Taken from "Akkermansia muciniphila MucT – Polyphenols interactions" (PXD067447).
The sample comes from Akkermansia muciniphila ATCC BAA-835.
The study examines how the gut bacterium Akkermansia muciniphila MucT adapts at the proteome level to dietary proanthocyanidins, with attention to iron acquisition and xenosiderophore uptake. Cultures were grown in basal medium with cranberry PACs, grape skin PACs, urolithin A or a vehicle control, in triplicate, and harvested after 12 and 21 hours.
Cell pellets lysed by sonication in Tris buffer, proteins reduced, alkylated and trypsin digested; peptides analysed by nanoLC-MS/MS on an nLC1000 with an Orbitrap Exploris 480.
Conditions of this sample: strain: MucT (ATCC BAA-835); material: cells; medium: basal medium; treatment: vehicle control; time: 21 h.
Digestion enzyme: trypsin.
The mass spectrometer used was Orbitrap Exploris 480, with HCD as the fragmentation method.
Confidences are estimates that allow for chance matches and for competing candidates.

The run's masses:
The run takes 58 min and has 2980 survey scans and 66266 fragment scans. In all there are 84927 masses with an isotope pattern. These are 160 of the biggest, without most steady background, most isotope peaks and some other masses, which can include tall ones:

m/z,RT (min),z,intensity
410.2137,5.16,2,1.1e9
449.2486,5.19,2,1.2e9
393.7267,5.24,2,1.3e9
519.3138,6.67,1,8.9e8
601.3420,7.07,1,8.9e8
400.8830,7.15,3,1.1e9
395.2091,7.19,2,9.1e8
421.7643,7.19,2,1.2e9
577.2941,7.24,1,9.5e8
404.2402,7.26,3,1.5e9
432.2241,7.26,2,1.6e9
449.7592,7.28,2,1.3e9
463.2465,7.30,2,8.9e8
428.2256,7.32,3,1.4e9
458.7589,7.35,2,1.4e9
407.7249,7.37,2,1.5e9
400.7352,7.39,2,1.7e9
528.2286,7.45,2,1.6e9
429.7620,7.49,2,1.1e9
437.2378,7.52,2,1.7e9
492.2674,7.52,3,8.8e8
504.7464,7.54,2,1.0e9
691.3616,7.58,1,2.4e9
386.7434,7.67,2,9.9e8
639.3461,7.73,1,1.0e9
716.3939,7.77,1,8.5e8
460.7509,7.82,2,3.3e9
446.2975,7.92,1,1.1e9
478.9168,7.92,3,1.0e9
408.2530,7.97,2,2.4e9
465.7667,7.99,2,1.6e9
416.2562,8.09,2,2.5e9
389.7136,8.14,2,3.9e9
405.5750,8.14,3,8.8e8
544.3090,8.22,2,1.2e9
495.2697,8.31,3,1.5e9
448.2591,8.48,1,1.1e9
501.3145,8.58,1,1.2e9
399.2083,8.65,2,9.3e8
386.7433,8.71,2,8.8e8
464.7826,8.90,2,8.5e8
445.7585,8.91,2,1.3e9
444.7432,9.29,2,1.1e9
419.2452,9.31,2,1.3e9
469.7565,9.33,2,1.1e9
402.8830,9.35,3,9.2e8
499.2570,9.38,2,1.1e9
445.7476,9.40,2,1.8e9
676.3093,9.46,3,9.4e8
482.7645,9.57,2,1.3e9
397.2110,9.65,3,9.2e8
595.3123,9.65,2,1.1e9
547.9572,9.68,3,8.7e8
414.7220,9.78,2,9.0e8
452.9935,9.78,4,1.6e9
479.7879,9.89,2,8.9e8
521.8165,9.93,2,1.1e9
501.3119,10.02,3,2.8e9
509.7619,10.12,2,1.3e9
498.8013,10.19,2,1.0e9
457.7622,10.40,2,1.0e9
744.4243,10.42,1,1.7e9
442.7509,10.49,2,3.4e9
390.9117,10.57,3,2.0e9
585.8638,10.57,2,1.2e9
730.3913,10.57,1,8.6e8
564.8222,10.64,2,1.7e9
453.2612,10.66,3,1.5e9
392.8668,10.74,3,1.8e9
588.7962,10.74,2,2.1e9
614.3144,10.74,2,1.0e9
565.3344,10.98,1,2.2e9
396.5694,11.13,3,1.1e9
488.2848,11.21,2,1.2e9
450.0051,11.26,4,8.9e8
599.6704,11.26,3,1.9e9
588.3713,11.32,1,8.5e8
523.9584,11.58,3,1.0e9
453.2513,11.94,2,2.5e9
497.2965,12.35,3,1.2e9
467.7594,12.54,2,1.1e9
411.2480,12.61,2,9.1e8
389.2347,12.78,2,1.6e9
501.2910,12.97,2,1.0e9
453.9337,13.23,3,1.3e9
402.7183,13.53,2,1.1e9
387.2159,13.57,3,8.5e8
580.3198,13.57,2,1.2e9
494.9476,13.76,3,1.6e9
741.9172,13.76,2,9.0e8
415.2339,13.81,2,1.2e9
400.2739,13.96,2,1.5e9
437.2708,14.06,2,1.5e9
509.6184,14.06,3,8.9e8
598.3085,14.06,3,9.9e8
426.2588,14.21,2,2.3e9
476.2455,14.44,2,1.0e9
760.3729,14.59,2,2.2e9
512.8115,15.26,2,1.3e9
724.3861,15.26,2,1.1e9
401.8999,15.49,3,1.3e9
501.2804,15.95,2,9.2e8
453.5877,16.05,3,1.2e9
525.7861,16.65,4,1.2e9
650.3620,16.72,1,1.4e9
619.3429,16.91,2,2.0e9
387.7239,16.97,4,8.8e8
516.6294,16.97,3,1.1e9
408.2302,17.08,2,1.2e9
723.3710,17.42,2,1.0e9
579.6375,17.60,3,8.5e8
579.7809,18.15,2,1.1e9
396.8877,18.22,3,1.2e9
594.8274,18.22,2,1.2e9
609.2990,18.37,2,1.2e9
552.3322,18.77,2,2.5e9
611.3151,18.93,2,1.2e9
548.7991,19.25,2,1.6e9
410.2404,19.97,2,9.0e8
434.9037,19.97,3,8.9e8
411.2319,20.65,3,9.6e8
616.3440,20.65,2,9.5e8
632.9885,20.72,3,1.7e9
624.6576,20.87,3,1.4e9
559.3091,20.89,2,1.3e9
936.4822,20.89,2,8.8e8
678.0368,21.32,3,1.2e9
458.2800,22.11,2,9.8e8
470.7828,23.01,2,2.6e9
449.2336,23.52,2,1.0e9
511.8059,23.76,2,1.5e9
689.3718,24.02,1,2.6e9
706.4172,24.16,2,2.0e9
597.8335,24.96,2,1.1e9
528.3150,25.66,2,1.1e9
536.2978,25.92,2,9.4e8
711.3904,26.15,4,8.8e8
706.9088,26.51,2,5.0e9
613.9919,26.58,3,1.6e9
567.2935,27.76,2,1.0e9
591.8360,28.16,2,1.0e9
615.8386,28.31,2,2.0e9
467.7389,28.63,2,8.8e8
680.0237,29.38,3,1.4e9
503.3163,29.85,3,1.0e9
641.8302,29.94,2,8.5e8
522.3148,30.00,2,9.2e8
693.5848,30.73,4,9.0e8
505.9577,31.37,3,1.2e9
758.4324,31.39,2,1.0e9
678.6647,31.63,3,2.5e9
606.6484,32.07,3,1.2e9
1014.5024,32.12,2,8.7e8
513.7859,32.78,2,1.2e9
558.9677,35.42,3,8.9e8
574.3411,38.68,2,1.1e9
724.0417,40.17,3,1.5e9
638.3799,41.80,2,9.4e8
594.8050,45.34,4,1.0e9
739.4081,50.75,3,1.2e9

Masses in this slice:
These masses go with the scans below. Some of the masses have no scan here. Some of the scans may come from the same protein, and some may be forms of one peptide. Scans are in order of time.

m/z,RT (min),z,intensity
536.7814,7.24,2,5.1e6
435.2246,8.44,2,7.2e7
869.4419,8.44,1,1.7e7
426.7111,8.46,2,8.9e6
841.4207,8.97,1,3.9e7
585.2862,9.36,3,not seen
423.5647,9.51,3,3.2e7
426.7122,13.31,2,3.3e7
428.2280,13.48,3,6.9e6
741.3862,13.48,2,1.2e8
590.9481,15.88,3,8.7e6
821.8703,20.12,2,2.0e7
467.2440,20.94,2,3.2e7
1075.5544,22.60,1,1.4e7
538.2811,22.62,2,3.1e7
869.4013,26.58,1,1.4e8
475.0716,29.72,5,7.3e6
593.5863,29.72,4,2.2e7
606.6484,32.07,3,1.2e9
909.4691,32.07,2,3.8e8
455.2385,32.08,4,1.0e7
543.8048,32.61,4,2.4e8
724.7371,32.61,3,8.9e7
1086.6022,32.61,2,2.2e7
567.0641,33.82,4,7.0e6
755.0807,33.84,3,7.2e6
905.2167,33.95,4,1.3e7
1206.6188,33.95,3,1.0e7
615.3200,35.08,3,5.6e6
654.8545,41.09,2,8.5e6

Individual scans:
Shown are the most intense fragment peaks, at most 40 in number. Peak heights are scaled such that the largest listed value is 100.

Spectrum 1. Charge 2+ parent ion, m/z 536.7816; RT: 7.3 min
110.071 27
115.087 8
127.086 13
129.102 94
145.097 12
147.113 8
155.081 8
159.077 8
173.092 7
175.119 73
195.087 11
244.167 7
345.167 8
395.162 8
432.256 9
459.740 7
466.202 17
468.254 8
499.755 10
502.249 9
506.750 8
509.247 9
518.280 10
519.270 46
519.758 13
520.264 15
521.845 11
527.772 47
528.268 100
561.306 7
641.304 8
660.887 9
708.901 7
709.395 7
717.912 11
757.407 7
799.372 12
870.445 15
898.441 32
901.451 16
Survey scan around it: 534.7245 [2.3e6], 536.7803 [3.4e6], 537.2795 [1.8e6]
Interpreted peaks: 175.119 y1 +R; 432.256 y4 +SAV; 561.306 y5 +E; 459.740 y9²⁺; 155.081 b2 +GP; 641.304 b7; 799.372 b9 +SA; 898.441 b10 +V; 757.407 y7-NH3; 901.451 y9-NH3; 499.755 y10-NH3²⁺; 127.086 a2; 870.445 a10; 527.772 prec-H2O²⁺; 528.268 prec-NH3²⁺; 159.077 internal SA
Possible sequences:
- GPGSGRESAVR [secure]
Protein: Small ribosomal subunit protein uS11 (rpsK, B2UNG4)

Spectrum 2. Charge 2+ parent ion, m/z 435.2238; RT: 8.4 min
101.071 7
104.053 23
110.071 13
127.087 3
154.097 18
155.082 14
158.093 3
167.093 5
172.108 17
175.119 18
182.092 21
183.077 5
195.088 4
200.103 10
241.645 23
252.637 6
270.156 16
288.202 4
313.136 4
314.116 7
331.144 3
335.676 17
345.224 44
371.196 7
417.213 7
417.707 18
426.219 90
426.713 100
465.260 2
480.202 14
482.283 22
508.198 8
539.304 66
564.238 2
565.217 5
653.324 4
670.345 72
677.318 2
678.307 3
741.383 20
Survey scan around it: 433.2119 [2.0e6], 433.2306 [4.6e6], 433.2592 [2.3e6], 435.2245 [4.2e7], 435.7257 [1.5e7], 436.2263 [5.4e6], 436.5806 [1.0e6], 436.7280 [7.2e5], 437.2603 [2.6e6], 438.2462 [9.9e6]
Interpreted peaks: 175.119 y1 +R; 288.202 y2 +L; 345.224 y3 +G; 482.283 y4 +H; 241.645 y4²⁺; 539.304 y5 +G; 270.156 y5²⁺; 670.345 y6 +M; 335.676 y6²⁺; 741.383 y7 +A; 371.196 y7²⁺; 200.103 b2 +QA; 331.144 b3 +M; 158.093 y1-NH3; 465.260 y4-NH3; 653.324 y6-NH3; 182.092 b2-H2O; 183.077 b2-NH3; 313.136 b3-H2O; 314.116 b3-NH3; 508.198 b5-NH3; 564.238 b6-H2O; 565.217 b6-NH3; 677.318 b7-H2O; 678.307 b7-NH3; 101.071 a1; 172.108 a2; 426.219 prec-H2O²⁺; 426.713 prec-NH3²⁺; 167.093 internal GH-CO; 195.088 internal GH; 104.053 imm. M; 110.071 imm. H
Possible sequences:
- QAMGHGLR [secure]
Protein: Small ribosomal subunit protein uS11 (rpsK, B2UNG4)

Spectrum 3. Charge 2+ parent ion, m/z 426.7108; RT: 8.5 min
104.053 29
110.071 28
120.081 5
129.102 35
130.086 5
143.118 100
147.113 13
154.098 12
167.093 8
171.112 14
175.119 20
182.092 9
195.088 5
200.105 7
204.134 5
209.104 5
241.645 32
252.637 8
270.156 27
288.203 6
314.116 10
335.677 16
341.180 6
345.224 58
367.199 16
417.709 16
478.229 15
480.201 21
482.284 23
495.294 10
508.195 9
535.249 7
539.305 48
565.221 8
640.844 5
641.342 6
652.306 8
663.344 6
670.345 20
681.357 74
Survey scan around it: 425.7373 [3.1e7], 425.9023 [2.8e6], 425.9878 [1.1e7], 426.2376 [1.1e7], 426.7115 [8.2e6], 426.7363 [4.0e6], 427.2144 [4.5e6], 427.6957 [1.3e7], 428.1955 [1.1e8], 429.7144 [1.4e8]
Against scan 2, the neutral mass is about 17.03 Da lighter. Recurring here: that scan's y2, y3, y4, y4²⁺, y5, y5²⁺, y6 and y6²⁺. Moved by the same mass: that scan's b3 to 314.116.
Interpreted peaks: 175.119 y1 +R; 288.203 y2 +L; 345.224 y3 +G; 482.284 y4 +H; 241.645 y4²⁺; 539.305 y5 +G; 270.156 y5²⁺; 670.345 y6 +M; 335.677 y6²⁺; 314.116 b3 +(pyro)-QAM; 508.195 b5 +GH; 565.221 b6 +G; 480.201 a5; 417.709 prec-H2O²⁺; 143.118 internal GL-CO; 167.093 internal GH-CO; 171.112 internal GL; 195.088 internal GH; 104.053 imm. M; 110.071 imm. H
Possible sequences:
- (pyro)-QAMGHGLR [secure]
Protein: Small ribosomal subunit protein uS11 (rpsK, B2UNG4)

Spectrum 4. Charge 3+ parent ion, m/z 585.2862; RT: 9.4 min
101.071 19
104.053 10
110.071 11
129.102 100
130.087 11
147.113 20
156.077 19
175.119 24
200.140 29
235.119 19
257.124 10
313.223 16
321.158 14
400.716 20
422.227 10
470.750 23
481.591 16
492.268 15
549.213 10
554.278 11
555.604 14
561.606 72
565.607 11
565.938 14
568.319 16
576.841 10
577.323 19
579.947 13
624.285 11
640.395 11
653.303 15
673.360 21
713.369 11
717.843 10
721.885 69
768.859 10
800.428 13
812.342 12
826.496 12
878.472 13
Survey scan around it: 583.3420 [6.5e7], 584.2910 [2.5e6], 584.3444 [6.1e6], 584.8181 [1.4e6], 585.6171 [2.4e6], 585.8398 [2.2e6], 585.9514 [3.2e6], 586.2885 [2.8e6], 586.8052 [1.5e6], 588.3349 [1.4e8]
Interpreted peaks: no assignments
Possible sequences: no reliable match

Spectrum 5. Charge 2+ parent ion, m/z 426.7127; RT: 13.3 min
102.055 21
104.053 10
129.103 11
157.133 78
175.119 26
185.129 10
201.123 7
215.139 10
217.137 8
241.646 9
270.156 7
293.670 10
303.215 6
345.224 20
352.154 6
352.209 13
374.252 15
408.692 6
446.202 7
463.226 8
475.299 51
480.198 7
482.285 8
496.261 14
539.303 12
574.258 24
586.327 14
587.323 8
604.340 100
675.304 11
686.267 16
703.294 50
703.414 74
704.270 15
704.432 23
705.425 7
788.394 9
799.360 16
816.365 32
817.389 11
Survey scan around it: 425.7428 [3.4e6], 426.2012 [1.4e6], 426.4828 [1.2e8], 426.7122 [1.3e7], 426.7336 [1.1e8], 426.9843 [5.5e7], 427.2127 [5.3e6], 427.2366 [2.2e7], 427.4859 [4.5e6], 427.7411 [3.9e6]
Same precursor as scan 3, but 5 min later. The peaks in common include that scan's y1, y3, y4, y4²⁺, y5 and y5²⁺.
Interpreted peaks: 175.119 y1 +R; 345.224 y3 +GL; 482.285 y4 +H; 241.646 y4²⁺; 539.303 y5 +G; 270.156 y5²⁺; 104.053 imm. M
Possible sequences:
- (pyro)-QAMGHGLR [probable]
Protein: Small ribosomal subunit protein uS11 (rpsK, B2UNG4)
Likely also present: AIDRSSQEIVETAKR/4 at m/z 426.48, with 185.129 b2; 303.215 y2; 374.252 y3; 475.299 y4; 604.340 y5; 703.414 y6

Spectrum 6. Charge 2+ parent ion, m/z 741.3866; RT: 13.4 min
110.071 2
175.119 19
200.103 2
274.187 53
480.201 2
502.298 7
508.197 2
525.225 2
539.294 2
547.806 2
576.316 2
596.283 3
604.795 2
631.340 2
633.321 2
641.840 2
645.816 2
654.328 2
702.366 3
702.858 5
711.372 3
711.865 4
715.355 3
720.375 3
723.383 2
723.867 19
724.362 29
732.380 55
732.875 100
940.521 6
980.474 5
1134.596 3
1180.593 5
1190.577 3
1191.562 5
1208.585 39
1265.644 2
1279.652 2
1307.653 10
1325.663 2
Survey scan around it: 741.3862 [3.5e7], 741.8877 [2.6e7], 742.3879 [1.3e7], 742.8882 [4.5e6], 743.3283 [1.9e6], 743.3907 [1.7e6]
Against scan 2, this peptide measures about 612.33 Da heavier. The peaks in common include that scan's b2 and y1. Shifted by that mass, divided by the ion's charge: that scan's y4²⁺ to 547.806 (y9²⁺ here), y5²⁺ to 576.316 (y10²⁺ here), y6²⁺ to 641.840 (y11²⁺ here).
Interpreted peaks: 175.119 y1 +R; 274.187 y2 +V; 502.298 y4 +VE; 631.340 y5 +E; 547.806 y9²⁺; 576.316 y10²⁺ +G; 641.840 y11²⁺ +M; 200.103 b2 +QA; 525.225 b5 +MGH; 980.474 b9; 1208.585 b11 +VE; 604.795 b11²⁺; 1307.653 b12 +V; 654.328 b12²⁺; 940.521 y8-NH3; 539.294 y9-NH3²⁺; 1134.596 y10-NH3; 1265.644 y11-NH3; 633.321 y11-NH3²⁺; 508.197 b5-NH3; 1190.577 b11-H2O; 1191.562 b11-NH3; 596.283 b11-NH3²⁺; 645.816 b12-NH3²⁺; 1180.593 a11; 1279.652 a12; 732.380 prec-H2O²⁺; 732.875 prec-NH3²⁺; 110.071 imm. H
Possible sequences:
- QAMGHGLREVEVR [secure]
Protein: Small ribosomal subunit protein uS11 (rpsK, B2UNG4)

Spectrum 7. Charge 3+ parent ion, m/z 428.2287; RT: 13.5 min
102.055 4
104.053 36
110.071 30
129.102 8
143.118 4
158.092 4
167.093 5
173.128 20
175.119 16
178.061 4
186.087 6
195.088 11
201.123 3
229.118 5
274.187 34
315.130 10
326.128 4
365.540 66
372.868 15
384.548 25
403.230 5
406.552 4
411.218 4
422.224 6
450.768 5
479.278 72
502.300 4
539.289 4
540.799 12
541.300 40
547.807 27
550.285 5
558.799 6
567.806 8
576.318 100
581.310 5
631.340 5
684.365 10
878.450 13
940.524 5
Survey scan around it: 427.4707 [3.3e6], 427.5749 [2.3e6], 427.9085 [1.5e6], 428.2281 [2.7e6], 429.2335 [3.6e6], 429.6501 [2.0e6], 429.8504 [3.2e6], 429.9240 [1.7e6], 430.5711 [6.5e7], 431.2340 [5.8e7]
Compared with scan 6, this peptide measures about 199.09 Da lighter. The two peak together, so the shorter may have broken off the longer in the ion source. Recurring here: that scan's y1, y2, y4, y5, y9²⁺ and y10²⁺. Shifted by that mass: scan 6's b5 to 326.128 (b3 here).
Interpreted peaks: 175.119 y1 +R; 274.187 y2 +V; 403.230 y3 +E; 502.300 y4 +V; 631.340 y5 +E; 450.768 y7²⁺ +LR; 479.278 y8²⁺ +G; 547.807 y9²⁺ +H; 365.540 y9³⁺; 576.318 y10²⁺ +G; 384.548 y10³⁺; 326.128 b3 +MGH; 158.092 y1-NH3; 940.524 y8-NH3; 539.289 y9-NH3²⁺; 567.806 y10-NH3²⁺; 422.224 prec-H2O³⁺; 167.093 internal GH-CO; 195.088 internal GH; 201.123 internal EV-CO; 229.118 internal EV; 102.055 imm. E; 104.053 imm. M; 110.071 imm. H
Possible sequences:
- MGHGLREVEVR [secure]
Protein: Small ribosomal subunit protein uS11 (rpsK, B2UNG4)

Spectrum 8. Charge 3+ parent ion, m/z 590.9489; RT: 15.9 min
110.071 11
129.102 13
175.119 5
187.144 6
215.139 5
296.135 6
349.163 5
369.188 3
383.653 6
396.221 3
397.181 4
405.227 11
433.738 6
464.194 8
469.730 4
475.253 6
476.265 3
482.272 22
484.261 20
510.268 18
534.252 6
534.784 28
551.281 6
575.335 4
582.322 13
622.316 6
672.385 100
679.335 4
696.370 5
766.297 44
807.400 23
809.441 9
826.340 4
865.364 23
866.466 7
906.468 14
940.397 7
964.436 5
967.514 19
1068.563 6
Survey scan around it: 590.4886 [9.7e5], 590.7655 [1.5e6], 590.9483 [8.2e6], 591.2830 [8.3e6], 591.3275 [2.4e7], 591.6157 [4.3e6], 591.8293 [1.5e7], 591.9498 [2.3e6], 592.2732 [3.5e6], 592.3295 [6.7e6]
Interpreted peaks: 175.119 y1 +R; 349.163 y3 +AC; 464.194 y4 +D; 766.297 y6 +C(pam)Q; 383.653 y6²⁺; 865.364 y7 +V; 964.436 y8 +V; 551.281 b5; 622.316 b6 +A; 679.335 b7 +G; 807.400 b8 +Q; 906.468 b9 +V; 534.252 b5-NH3
Possible sequences:
- KSTAYAGQVVC(pam)QDACR [favoured]
Protein: Small ribosomal subunit protein uS11 (rpsK, B2UNG4), if the peptide is right

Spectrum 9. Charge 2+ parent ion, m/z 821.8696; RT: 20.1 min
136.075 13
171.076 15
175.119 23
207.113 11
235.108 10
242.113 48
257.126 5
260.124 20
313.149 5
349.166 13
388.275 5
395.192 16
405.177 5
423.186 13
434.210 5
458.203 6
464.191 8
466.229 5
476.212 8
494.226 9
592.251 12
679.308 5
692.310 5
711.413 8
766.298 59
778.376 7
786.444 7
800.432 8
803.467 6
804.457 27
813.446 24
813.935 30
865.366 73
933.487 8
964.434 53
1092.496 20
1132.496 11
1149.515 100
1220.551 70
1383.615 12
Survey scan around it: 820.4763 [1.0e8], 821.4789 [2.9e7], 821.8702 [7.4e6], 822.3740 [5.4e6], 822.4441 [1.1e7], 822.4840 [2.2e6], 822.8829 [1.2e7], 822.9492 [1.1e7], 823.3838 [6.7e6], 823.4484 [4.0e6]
Interpreted peaks: 175.119 y1 +R; 349.166 y3 +AC; 464.191 y4 +D; 592.251 y5 +Q; 766.298 y6 +C(pam); 865.366 y7 +V; 964.434 y8 +V; 1092.496 y9 +Q; 1149.515 y10 +G; 1220.551 y11 +A; 1383.615 y12 +Y; 692.310 y12²⁺; 260.124 b3 +STA; 423.186 b4 +Y; 494.226 b5 +A; 679.308 b7 +GQ; 778.376 b8 +V; 1132.496 y10-NH3; 171.076 b2-H2O; 242.113 b3-H2O; 405.177 b4-H2O; 476.212 b5-H2O; 395.192 a4; 466.229 a5; 207.113 internal AY-CO; 235.108 internal AY; 257.126 internal AGQ; 136.075 imm. Y
Possible sequences:
- STAYAGQVVC(pam)QDACR [probable]
Protein: Small ribosomal subunit protein uS11 (rpsK, B2UNG4)

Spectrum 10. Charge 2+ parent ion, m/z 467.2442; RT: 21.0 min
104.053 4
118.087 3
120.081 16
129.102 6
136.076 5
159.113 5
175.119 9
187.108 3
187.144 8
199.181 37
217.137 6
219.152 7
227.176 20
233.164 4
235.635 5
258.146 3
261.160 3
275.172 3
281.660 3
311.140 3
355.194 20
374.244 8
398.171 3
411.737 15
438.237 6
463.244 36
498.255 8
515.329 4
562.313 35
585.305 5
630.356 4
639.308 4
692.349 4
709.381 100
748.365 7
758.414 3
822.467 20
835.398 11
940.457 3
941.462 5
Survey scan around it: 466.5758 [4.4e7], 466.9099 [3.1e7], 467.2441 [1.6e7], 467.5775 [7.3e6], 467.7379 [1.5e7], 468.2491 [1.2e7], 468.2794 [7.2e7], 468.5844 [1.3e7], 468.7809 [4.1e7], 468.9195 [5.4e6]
Interpreted peaks: no assignments
Possible sequences: unidentified

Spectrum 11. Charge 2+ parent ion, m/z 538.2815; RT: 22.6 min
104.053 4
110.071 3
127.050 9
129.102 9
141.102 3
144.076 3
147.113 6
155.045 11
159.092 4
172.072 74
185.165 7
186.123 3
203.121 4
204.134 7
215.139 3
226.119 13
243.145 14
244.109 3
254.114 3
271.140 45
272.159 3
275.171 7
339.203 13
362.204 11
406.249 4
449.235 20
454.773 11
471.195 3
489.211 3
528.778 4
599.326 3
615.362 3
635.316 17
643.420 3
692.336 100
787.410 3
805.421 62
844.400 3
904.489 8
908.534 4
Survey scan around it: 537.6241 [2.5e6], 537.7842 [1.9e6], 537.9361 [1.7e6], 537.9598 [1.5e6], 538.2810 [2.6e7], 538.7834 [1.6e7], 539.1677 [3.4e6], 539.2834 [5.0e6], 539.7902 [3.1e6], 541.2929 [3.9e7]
Interpreted peaks: 147.113 y1 +K; 204.134 y2 +G; 275.171 y3 +A; 362.204 y4 +S; 449.235 y5 +S; 635.316 y6 +W; 692.336 y7 +G; 805.421 y8 +I; 904.489 y9 +V; 172.072 b2 +GN; 271.140 b3 +V; 129.102 y1-H2O; 186.123 y2-H2O; 787.410 y8-H2O; 155.045 b2-NH3; 254.114 b3-NH3; 144.076 a2; 243.145 a3; 244.109 internal GW; 159.092 imm. W
Possible sequences:
- GNVIGWSSAGK [secure]
Protein: Small ribosomal subunit protein uS11 (rpsK, B2UNG4)

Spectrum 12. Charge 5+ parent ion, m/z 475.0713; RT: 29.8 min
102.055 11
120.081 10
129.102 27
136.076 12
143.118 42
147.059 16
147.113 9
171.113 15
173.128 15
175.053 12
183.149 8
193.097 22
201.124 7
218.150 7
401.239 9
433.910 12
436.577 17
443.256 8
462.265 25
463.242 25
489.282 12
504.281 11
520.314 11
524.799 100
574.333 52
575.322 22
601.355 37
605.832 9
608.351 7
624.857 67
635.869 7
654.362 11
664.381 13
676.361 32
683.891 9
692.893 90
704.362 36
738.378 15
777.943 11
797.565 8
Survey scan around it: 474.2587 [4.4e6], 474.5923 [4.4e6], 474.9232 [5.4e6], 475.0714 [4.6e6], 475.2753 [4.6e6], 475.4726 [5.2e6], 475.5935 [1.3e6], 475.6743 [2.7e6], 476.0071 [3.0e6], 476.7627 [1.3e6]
Interpreted peaks: 147.113 y1 +K; 218.150 y2 +A; 797.565 y7; 635.869 y11²⁺; 664.381 y12²⁺ +G; 443.256 y12³⁺; 692.893 y13²⁺ +G; 462.265 y13³⁺; 777.943 y15²⁺ +GL; 504.281 b4; 575.322 b5 +A; 704.362 b6 +E; 129.102 y1-H2O; 201.124 y2-NH3; 683.891 y13-H2O²⁺; 102.055 imm. E; 120.081 imm. F
Possible sequences:
- KDIFAELGLGGDDDKPKILKAK [probable]
Protein: Small ribosomal subunit protein uS11 (rpsK, B2UNG4)

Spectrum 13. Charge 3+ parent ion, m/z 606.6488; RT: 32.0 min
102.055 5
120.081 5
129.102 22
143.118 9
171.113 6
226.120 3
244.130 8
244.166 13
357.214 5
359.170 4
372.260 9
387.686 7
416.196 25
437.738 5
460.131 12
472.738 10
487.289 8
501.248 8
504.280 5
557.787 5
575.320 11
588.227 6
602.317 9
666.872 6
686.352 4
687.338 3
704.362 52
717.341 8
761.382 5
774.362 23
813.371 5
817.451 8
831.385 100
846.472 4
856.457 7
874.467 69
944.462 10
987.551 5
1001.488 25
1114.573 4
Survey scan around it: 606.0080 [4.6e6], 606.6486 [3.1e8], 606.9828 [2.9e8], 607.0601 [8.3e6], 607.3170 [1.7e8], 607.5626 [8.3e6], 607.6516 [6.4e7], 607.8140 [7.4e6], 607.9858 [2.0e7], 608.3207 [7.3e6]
Relative to scan 12, this peptide measures about 553.40 Da lighter. Recurring here: that scan's b4, b5 and b6. Moved by the same mass, divided by the ion's charge: scan 12's y7 to 244.166 (y2 here), y12²⁺ to 387.686 (y7²⁺ here), y13²⁺ to 416.196 (y8²⁺ here), y15²⁺ to 501.248 (y10²⁺ here).
Interpreted peaks: 244.166 y2 +PK; 372.260 y3 +K; 487.289 y4 +D; 602.317 y5 +D; 717.341 y6 +D; 774.362 y7 +G; 387.686 y7²⁺; 831.385 y8 +G; 416.196 y8²⁺; 944.462 y9 +L; 472.738 y9²⁺; 1001.488 y10 +G; 501.248 y10²⁺; 1114.573 y11 +L; 557.787 y11²⁺; 244.130 b2 +KD; 357.214 b3 +I; 504.280 b4 +F; 575.320 b5 +A; 704.362 b6 +E; 817.451 b7 +L; 874.467 b8 +G; 437.738 b8²⁺; 987.551 b9 +L; 129.102 y1-H2O; 813.371 y8-H2O; 226.120 b2-H2O; 686.352 b6-H2O; 687.338 b6-NH3; 856.457 b8-H2O; 846.472 a8; 143.118 internal LG-CO; 171.113 internal LG; 102.055 imm. E; 120.081 imm. F
Possible sequences:
- KDIFAELGLGGDDDKPK [secure]
Protein: Small ribosomal subunit protein uS11 (rpsK, B2UNG4)

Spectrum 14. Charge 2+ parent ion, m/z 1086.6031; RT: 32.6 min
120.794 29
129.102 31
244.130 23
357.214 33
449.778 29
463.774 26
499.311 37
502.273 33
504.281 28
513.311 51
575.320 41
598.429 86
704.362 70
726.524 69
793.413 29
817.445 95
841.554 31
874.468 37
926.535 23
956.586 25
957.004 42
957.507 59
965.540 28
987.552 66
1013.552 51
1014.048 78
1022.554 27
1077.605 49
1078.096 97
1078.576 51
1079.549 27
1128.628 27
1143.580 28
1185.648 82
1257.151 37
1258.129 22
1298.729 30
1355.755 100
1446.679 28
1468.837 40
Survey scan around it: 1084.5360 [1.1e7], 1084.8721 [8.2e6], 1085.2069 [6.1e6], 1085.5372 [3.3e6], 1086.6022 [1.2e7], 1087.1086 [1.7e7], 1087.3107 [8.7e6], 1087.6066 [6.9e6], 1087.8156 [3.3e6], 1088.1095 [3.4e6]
Against scan 12, this peptide measures about 199.13 Da lighter. Recurring here: that scan's b4, b5 and b6. Shifted by that mass: scan 12's y7 to 598.429 (y5 here).
Interpreted peaks: 598.429 y5; 726.524 y6 +K; 841.554 y7 +D; 956.586 y8 +D; 1128.628 y10 +GD; 1185.648 y11 +G; 1298.729 y12 +L; 1355.755 y13 +G; 1468.837 y14 +L; 1022.554 y19²⁺; 244.130 b2 +KD; 357.214 b3 +I; 504.281 b4 +F; 575.320 b5 +A; 704.362 b6 +E; 817.445 b7 +L; 874.468 b8 +G; 987.552 b9 +L; 1446.679 b14; 957.004 b18²⁺; 1013.552 b19²⁺ +L; 129.102 y1-H2O; 1014.048 y19-NH3²⁺; 1077.605 prec-H2O²⁺; 1078.096 prec-NH3²⁺; 957.507 b18²⁺ 13C
Possible sequences:
- KDIFAELGLGGDDDKPKILK [secure]
Protein: Small ribosomal subunit protein uS11 (rpsK, B2UNG4)

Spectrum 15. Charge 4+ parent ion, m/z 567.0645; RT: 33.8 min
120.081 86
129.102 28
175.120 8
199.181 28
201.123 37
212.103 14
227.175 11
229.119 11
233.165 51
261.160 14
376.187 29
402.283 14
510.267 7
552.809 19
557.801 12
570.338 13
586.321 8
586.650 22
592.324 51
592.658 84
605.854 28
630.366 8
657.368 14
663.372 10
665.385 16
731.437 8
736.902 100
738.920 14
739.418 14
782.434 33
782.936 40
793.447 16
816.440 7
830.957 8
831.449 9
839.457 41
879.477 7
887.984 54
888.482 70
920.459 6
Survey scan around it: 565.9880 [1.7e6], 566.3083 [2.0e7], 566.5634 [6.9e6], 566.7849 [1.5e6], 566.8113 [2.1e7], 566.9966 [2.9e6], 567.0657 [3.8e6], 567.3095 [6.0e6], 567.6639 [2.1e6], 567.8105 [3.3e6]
Interpreted peaks: 175.120 y1 +R; 402.283 y3 +KV; 731.437 y6 +TLD; 665.385 y12²⁺; 738.920 y13²⁺ +F; 782.434 y14²⁺ +S; 839.457 y15²⁺ +N; 887.984 y16²⁺ +P; 592.324 y16³⁺; 261.160 b2 +FL; 376.187 b3 +D; 586.321 b5 +LP; 879.477 y16-NH3²⁺; 233.165 a2; 201.123 internal SL; 212.103 internal PN; 229.119 internal LD; 120.081 imm. F; 592.658 y16³⁺ 13C; 739.418 y13²⁺ 13C; 782.936 y14²⁺ 13C; 888.482 y16²⁺ 13C
Possible sequences:
- FLDLPNSFSLRNGATLDKVR picked at isotope +2 [secure]
Protein: Homoserine O-acetyltransferase (metXA, B2ULH3)

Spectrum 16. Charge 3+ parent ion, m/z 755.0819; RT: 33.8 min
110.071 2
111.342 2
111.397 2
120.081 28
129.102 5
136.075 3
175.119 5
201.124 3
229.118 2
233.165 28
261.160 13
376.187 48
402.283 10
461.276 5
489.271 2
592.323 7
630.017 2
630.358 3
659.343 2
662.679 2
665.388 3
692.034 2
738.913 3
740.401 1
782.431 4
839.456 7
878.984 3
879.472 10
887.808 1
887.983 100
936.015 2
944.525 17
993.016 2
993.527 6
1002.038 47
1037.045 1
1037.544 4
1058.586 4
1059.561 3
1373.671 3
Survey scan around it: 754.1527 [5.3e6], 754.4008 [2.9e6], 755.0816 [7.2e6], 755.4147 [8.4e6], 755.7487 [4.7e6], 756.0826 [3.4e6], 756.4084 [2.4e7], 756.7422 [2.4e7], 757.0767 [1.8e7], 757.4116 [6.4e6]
Interpreted peaks: 175.119 y1 +R; 402.283 y3 +KV; 665.388 y12²⁺; 738.913 y13²⁺ +F; 782.431 y14²⁺ +S; 839.456 y15²⁺ +N; 887.983 y16²⁺ +P; 944.525 y17²⁺ +L; 630.017 y17³⁺; 1002.038 y18²⁺ +D; 1058.586 y19²⁺ +L; 261.160 b2 +FL; 376.187 b3 +D; 489.271 b4 +L; 878.984 y16-H2O²⁺; 879.472 y16-NH3²⁺; 936.015 y17-NH3²⁺; 993.527 y18-NH3²⁺; 233.165 a2; 461.276 a4; 201.124 internal SL; 229.118 internal LD; 120.081 imm. F; 630.358 y17³⁺ 13C
Possible sequences:
- FLDLPNSFSLRNGATLDKVR [secure]
Protein: Homoserine O-acetyltransferase (metXA, B2ULH3)

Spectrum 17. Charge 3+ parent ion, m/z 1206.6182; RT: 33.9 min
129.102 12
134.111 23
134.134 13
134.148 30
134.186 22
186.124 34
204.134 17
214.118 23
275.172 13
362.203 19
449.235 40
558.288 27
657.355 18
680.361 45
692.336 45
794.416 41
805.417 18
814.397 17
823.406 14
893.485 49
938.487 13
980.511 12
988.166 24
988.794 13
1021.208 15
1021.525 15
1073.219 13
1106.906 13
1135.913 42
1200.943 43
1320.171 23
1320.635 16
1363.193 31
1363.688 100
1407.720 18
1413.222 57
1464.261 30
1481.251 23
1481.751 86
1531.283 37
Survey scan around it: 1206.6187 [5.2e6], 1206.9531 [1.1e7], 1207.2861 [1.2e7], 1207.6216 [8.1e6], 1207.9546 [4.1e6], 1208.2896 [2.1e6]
Against scan 11, the neutral mass is about 2542.28 Da heavier. Shared peaks include that scan's y2, y3, y4, y5, y7 and y8.
Interpreted peaks: 204.134 y2 +GK; 275.172 y3 +A; 362.203 y4 +S; 449.235 y5 +S; 692.336 y7 +GW; 805.417 y8 +I; 680.361 y13²⁺; 1363.193 y26²⁺; 1481.251 y28²⁺ +HV; 214.118 b2 +NV; 558.288 b6; 657.355 b7 +V; 794.416 b8 +H; 893.485 b9 +V; 980.511 b10 +S; 129.102 y1-H2O; 814.397 b16-NH3²⁺; 186.124 a2; 1200.943 prec-NH3³⁺
Possible sequences:
- NVSTGVVHVSSTFNNTVVTVTDQRGNVIGWSSAGK [probable]
Protein: Small ribosomal subunit protein uS11 (rpsK, B2UNG4)

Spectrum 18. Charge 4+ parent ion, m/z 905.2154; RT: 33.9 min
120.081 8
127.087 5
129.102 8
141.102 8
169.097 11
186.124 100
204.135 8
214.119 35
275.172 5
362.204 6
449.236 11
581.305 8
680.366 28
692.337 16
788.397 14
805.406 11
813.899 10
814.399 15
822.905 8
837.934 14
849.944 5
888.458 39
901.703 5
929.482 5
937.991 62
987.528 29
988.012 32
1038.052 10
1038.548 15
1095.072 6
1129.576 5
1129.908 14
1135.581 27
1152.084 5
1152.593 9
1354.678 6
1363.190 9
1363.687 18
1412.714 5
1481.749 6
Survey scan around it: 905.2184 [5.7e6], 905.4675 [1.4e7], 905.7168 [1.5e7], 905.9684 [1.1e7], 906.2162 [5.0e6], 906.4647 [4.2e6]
The same neutral mass as scan 17, in a different charge state and at about the same time. The peaks in common include scan 17's b2, y2, y3, y4, y5, y7, y13²⁺ and y26²⁺.
Interpreted peaks: 204.135 y2 +GK; 275.172 y3 +A; 362.204 y4 +S; 449.236 y5 +S; 692.337 y7 +GW; 680.366 y13²⁺; 788.397 y15²⁺ +TD; 837.934 y16²⁺ +V; 888.458 y17²⁺ +T; 937.991 y18²⁺ +V; 987.528 y19²⁺ +V; 1038.052 y20²⁺ +T; 1095.072 y21²⁺ +N; 1152.084 y22²⁺ +N; 1363.190 y26²⁺; 1412.714 y27²⁺ +V; 1135.581 y33³⁺; 214.119 b2 +NV; 822.905 b16²⁺; 129.102 y1-H2O; 929.482 y18-NH3²⁺; 1354.678 y26-NH3²⁺; 813.899 b16-H2O²⁺; 186.124 a2; 120.081 imm. F; 814.399 b16-H2O²⁺ 13C; 1038.548 y20²⁺ 13C; 1152.593 y22²⁺ 13C; 1363.687 y26²⁺ 13C
Possible sequences:
- NVSTGVVHVSSTFNNTVVTVTDQRGNVIGWSSAGK [secure]
Protein: Small ribosomal subunit protein uS11 (rpsK, B2UNG4)

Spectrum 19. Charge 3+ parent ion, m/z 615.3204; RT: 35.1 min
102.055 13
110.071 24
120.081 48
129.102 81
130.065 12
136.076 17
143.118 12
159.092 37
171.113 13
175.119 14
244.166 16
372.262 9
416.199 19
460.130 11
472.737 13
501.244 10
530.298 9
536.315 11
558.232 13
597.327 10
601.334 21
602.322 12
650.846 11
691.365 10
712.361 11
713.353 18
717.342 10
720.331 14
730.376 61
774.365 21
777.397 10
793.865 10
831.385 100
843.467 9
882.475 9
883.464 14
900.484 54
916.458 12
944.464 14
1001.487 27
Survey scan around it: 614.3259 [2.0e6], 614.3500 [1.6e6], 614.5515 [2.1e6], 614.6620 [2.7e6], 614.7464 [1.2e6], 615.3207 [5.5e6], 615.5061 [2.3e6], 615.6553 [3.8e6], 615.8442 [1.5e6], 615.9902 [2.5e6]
Compared with scan 13, this peptide measures about 26.01 Da heavier. Recurring here: that scan's y6, y7, y8, y8²⁺, y9, y9²⁺, y10 and y10²⁺. Moved by the same mass: scan 13's b4 to 530.298, b5 to 601.334, b6 to 730.376, b7 to 843.467, b8 to 900.484.
Interpreted peaks: 244.166 y2 +PK; 372.262 y3 +K; 602.322 y5 +DD; 717.342 y6 +D; 774.365 y7 +G; 831.385 y8 +G; 416.199 y8²⁺; 944.464 y9 +L; 472.737 y9²⁺; 1001.487 y10 +G; 501.244 y10²⁺; 530.298 b4; 601.334 b5 +A; 730.376 b6 +E; 843.467 b7 +L; 900.484 b8 +G; 129.102 y1-H2O; 712.361 b6-H2O; 713.353 b6-NH3; 882.475 b8-H2O; 883.464 b8-NH3; 143.118 internal LG-CO; 171.113 internal LG; 102.055 imm. E; 120.081 imm. F
Possible sequences:
- (+26)-KDIFAELGLGGDDDKPK [favoured]
Protein: Small ribosomal subunit protein uS11 (rpsK, B2UNG4), if the peptide is right

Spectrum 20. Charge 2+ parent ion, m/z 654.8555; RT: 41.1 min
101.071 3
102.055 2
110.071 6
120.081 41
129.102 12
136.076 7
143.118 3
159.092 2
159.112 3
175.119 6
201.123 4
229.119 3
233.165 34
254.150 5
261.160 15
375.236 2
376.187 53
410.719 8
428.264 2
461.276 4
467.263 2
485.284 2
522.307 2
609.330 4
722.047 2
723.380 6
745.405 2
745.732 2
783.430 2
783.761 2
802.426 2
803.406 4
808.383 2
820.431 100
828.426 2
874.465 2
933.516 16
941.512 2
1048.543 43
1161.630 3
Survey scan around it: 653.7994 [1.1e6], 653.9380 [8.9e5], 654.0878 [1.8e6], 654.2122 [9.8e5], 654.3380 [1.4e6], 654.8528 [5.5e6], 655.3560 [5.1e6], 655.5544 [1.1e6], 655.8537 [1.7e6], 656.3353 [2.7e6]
Compared with scan 16, the neutral mass is about 954.53 Da lighter. Shared peaks include scan 16's b2, b3 and y1. Shifted by that mass, divided by the ion's charge: scan 16's y16²⁺ to 410.719 (y7²⁺ here), y17²⁺ to 467.263 (y8²⁺ here).
Interpreted peaks: 175.119 y1 +R; 375.236 y3 +SL; 522.307 y4 +F; 609.330 y5 +S; 723.380 y6 +N; 820.431 y7 +P; 410.719 y7²⁺; 933.516 y8 +L; 467.263 y8²⁺; 1048.543 y9 +D; 1161.630 y10 +L; 261.160 b2 +FL; 376.187 b3 +D; 802.426 y7-H2O; 803.406 y7-NH3; 233.165 a2; 201.123 internal SL; 229.119 internal LD; 120.081 imm. F
Possible sequences:
- FLDLPNSFSLR [secure]
Protein: Homoserine O-acetyltransferase (metXA, B2ULH3)

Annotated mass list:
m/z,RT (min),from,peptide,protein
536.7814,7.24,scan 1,GPGSGRESAVR,rpsK
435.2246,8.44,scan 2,QAMGHGLR,rpsK
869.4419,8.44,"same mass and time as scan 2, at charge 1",QAMGHGLR,rpsK
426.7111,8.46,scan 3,(pyro)-QAMGHGLR,rpsK
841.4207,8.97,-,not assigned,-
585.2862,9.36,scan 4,not assigned,-
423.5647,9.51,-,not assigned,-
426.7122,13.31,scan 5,(pyro)-QAMGHGLR,rpsK
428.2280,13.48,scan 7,MGHGLREVEVR,rpsK
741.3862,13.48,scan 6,QAMGHGLREVEVR,rpsK
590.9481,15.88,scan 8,KSTAYAGQVVC(pam)QDACR (uncertain),"rpsK, if the peptide is right"
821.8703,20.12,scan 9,STAYAGQVVC(pam)QDACR,rpsK
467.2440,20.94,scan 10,not assigned,-
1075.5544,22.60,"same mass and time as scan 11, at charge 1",GNVIGWSSAGK,rpsK
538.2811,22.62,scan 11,GNVIGWSSAGK,rpsK
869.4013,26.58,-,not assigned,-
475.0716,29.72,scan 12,KDIFAELGLGGDDDKPKILKAK,rpsK
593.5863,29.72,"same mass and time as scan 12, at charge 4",KDIFAELGLGGDDDKPKILKAK,rpsK
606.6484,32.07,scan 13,KDIFAELGLGGDDDKPK,rpsK
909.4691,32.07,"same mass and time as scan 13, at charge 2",KDIFAELGLGGDDDKPK,rpsK
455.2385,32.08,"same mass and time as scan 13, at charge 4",KDIFAELGLGGDDDKPK,rpsK
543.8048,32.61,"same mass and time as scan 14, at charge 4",KDIFAELGLGGDDDKPKILK,rpsK
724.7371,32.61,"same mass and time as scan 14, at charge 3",KDIFAELGLGGDDDKPKILK,rpsK
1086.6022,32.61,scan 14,KDIFAELGLGGDDDKPKILK,rpsK
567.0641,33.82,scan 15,FLDLPNSFSLRNGATLDKVR picked at isotope +2,metXA
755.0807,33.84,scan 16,FLDLPNSFSLRNGATLDKVR,metXA
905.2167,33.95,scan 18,NVSTGVVHVSSTFNNTVVTVTDQRGNVIGWSSAGK,rpsK
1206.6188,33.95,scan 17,NVSTGVVHVSSTFNNTVVTVTDQRGNVIGWSSAGK,rpsK
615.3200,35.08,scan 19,(+26)-KDIFAELGLGGDDDKPK (uncertain),"rpsK, if the peptide is right"
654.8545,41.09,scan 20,FLDLPNSFSLR,metXA

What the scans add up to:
- Scans 1, 2, 3, 5, 6, 7, 9, 11, 12, 13, 14, 17 and 18: 10 peptides of Small ribosomal subunit protein uS11 (rpsK, B2UNG4). These scans cover residues 44-65, 69-103, 112-139 and 142-152 of its 183 residues. Scans 8 and 19 may belong here too.
- Scans 15, 16 and 20: 2 peptides of Homoserine O-acetyltransferase (metXA, B2ULH3). These scans cover residues 10-29 of its 387 residues.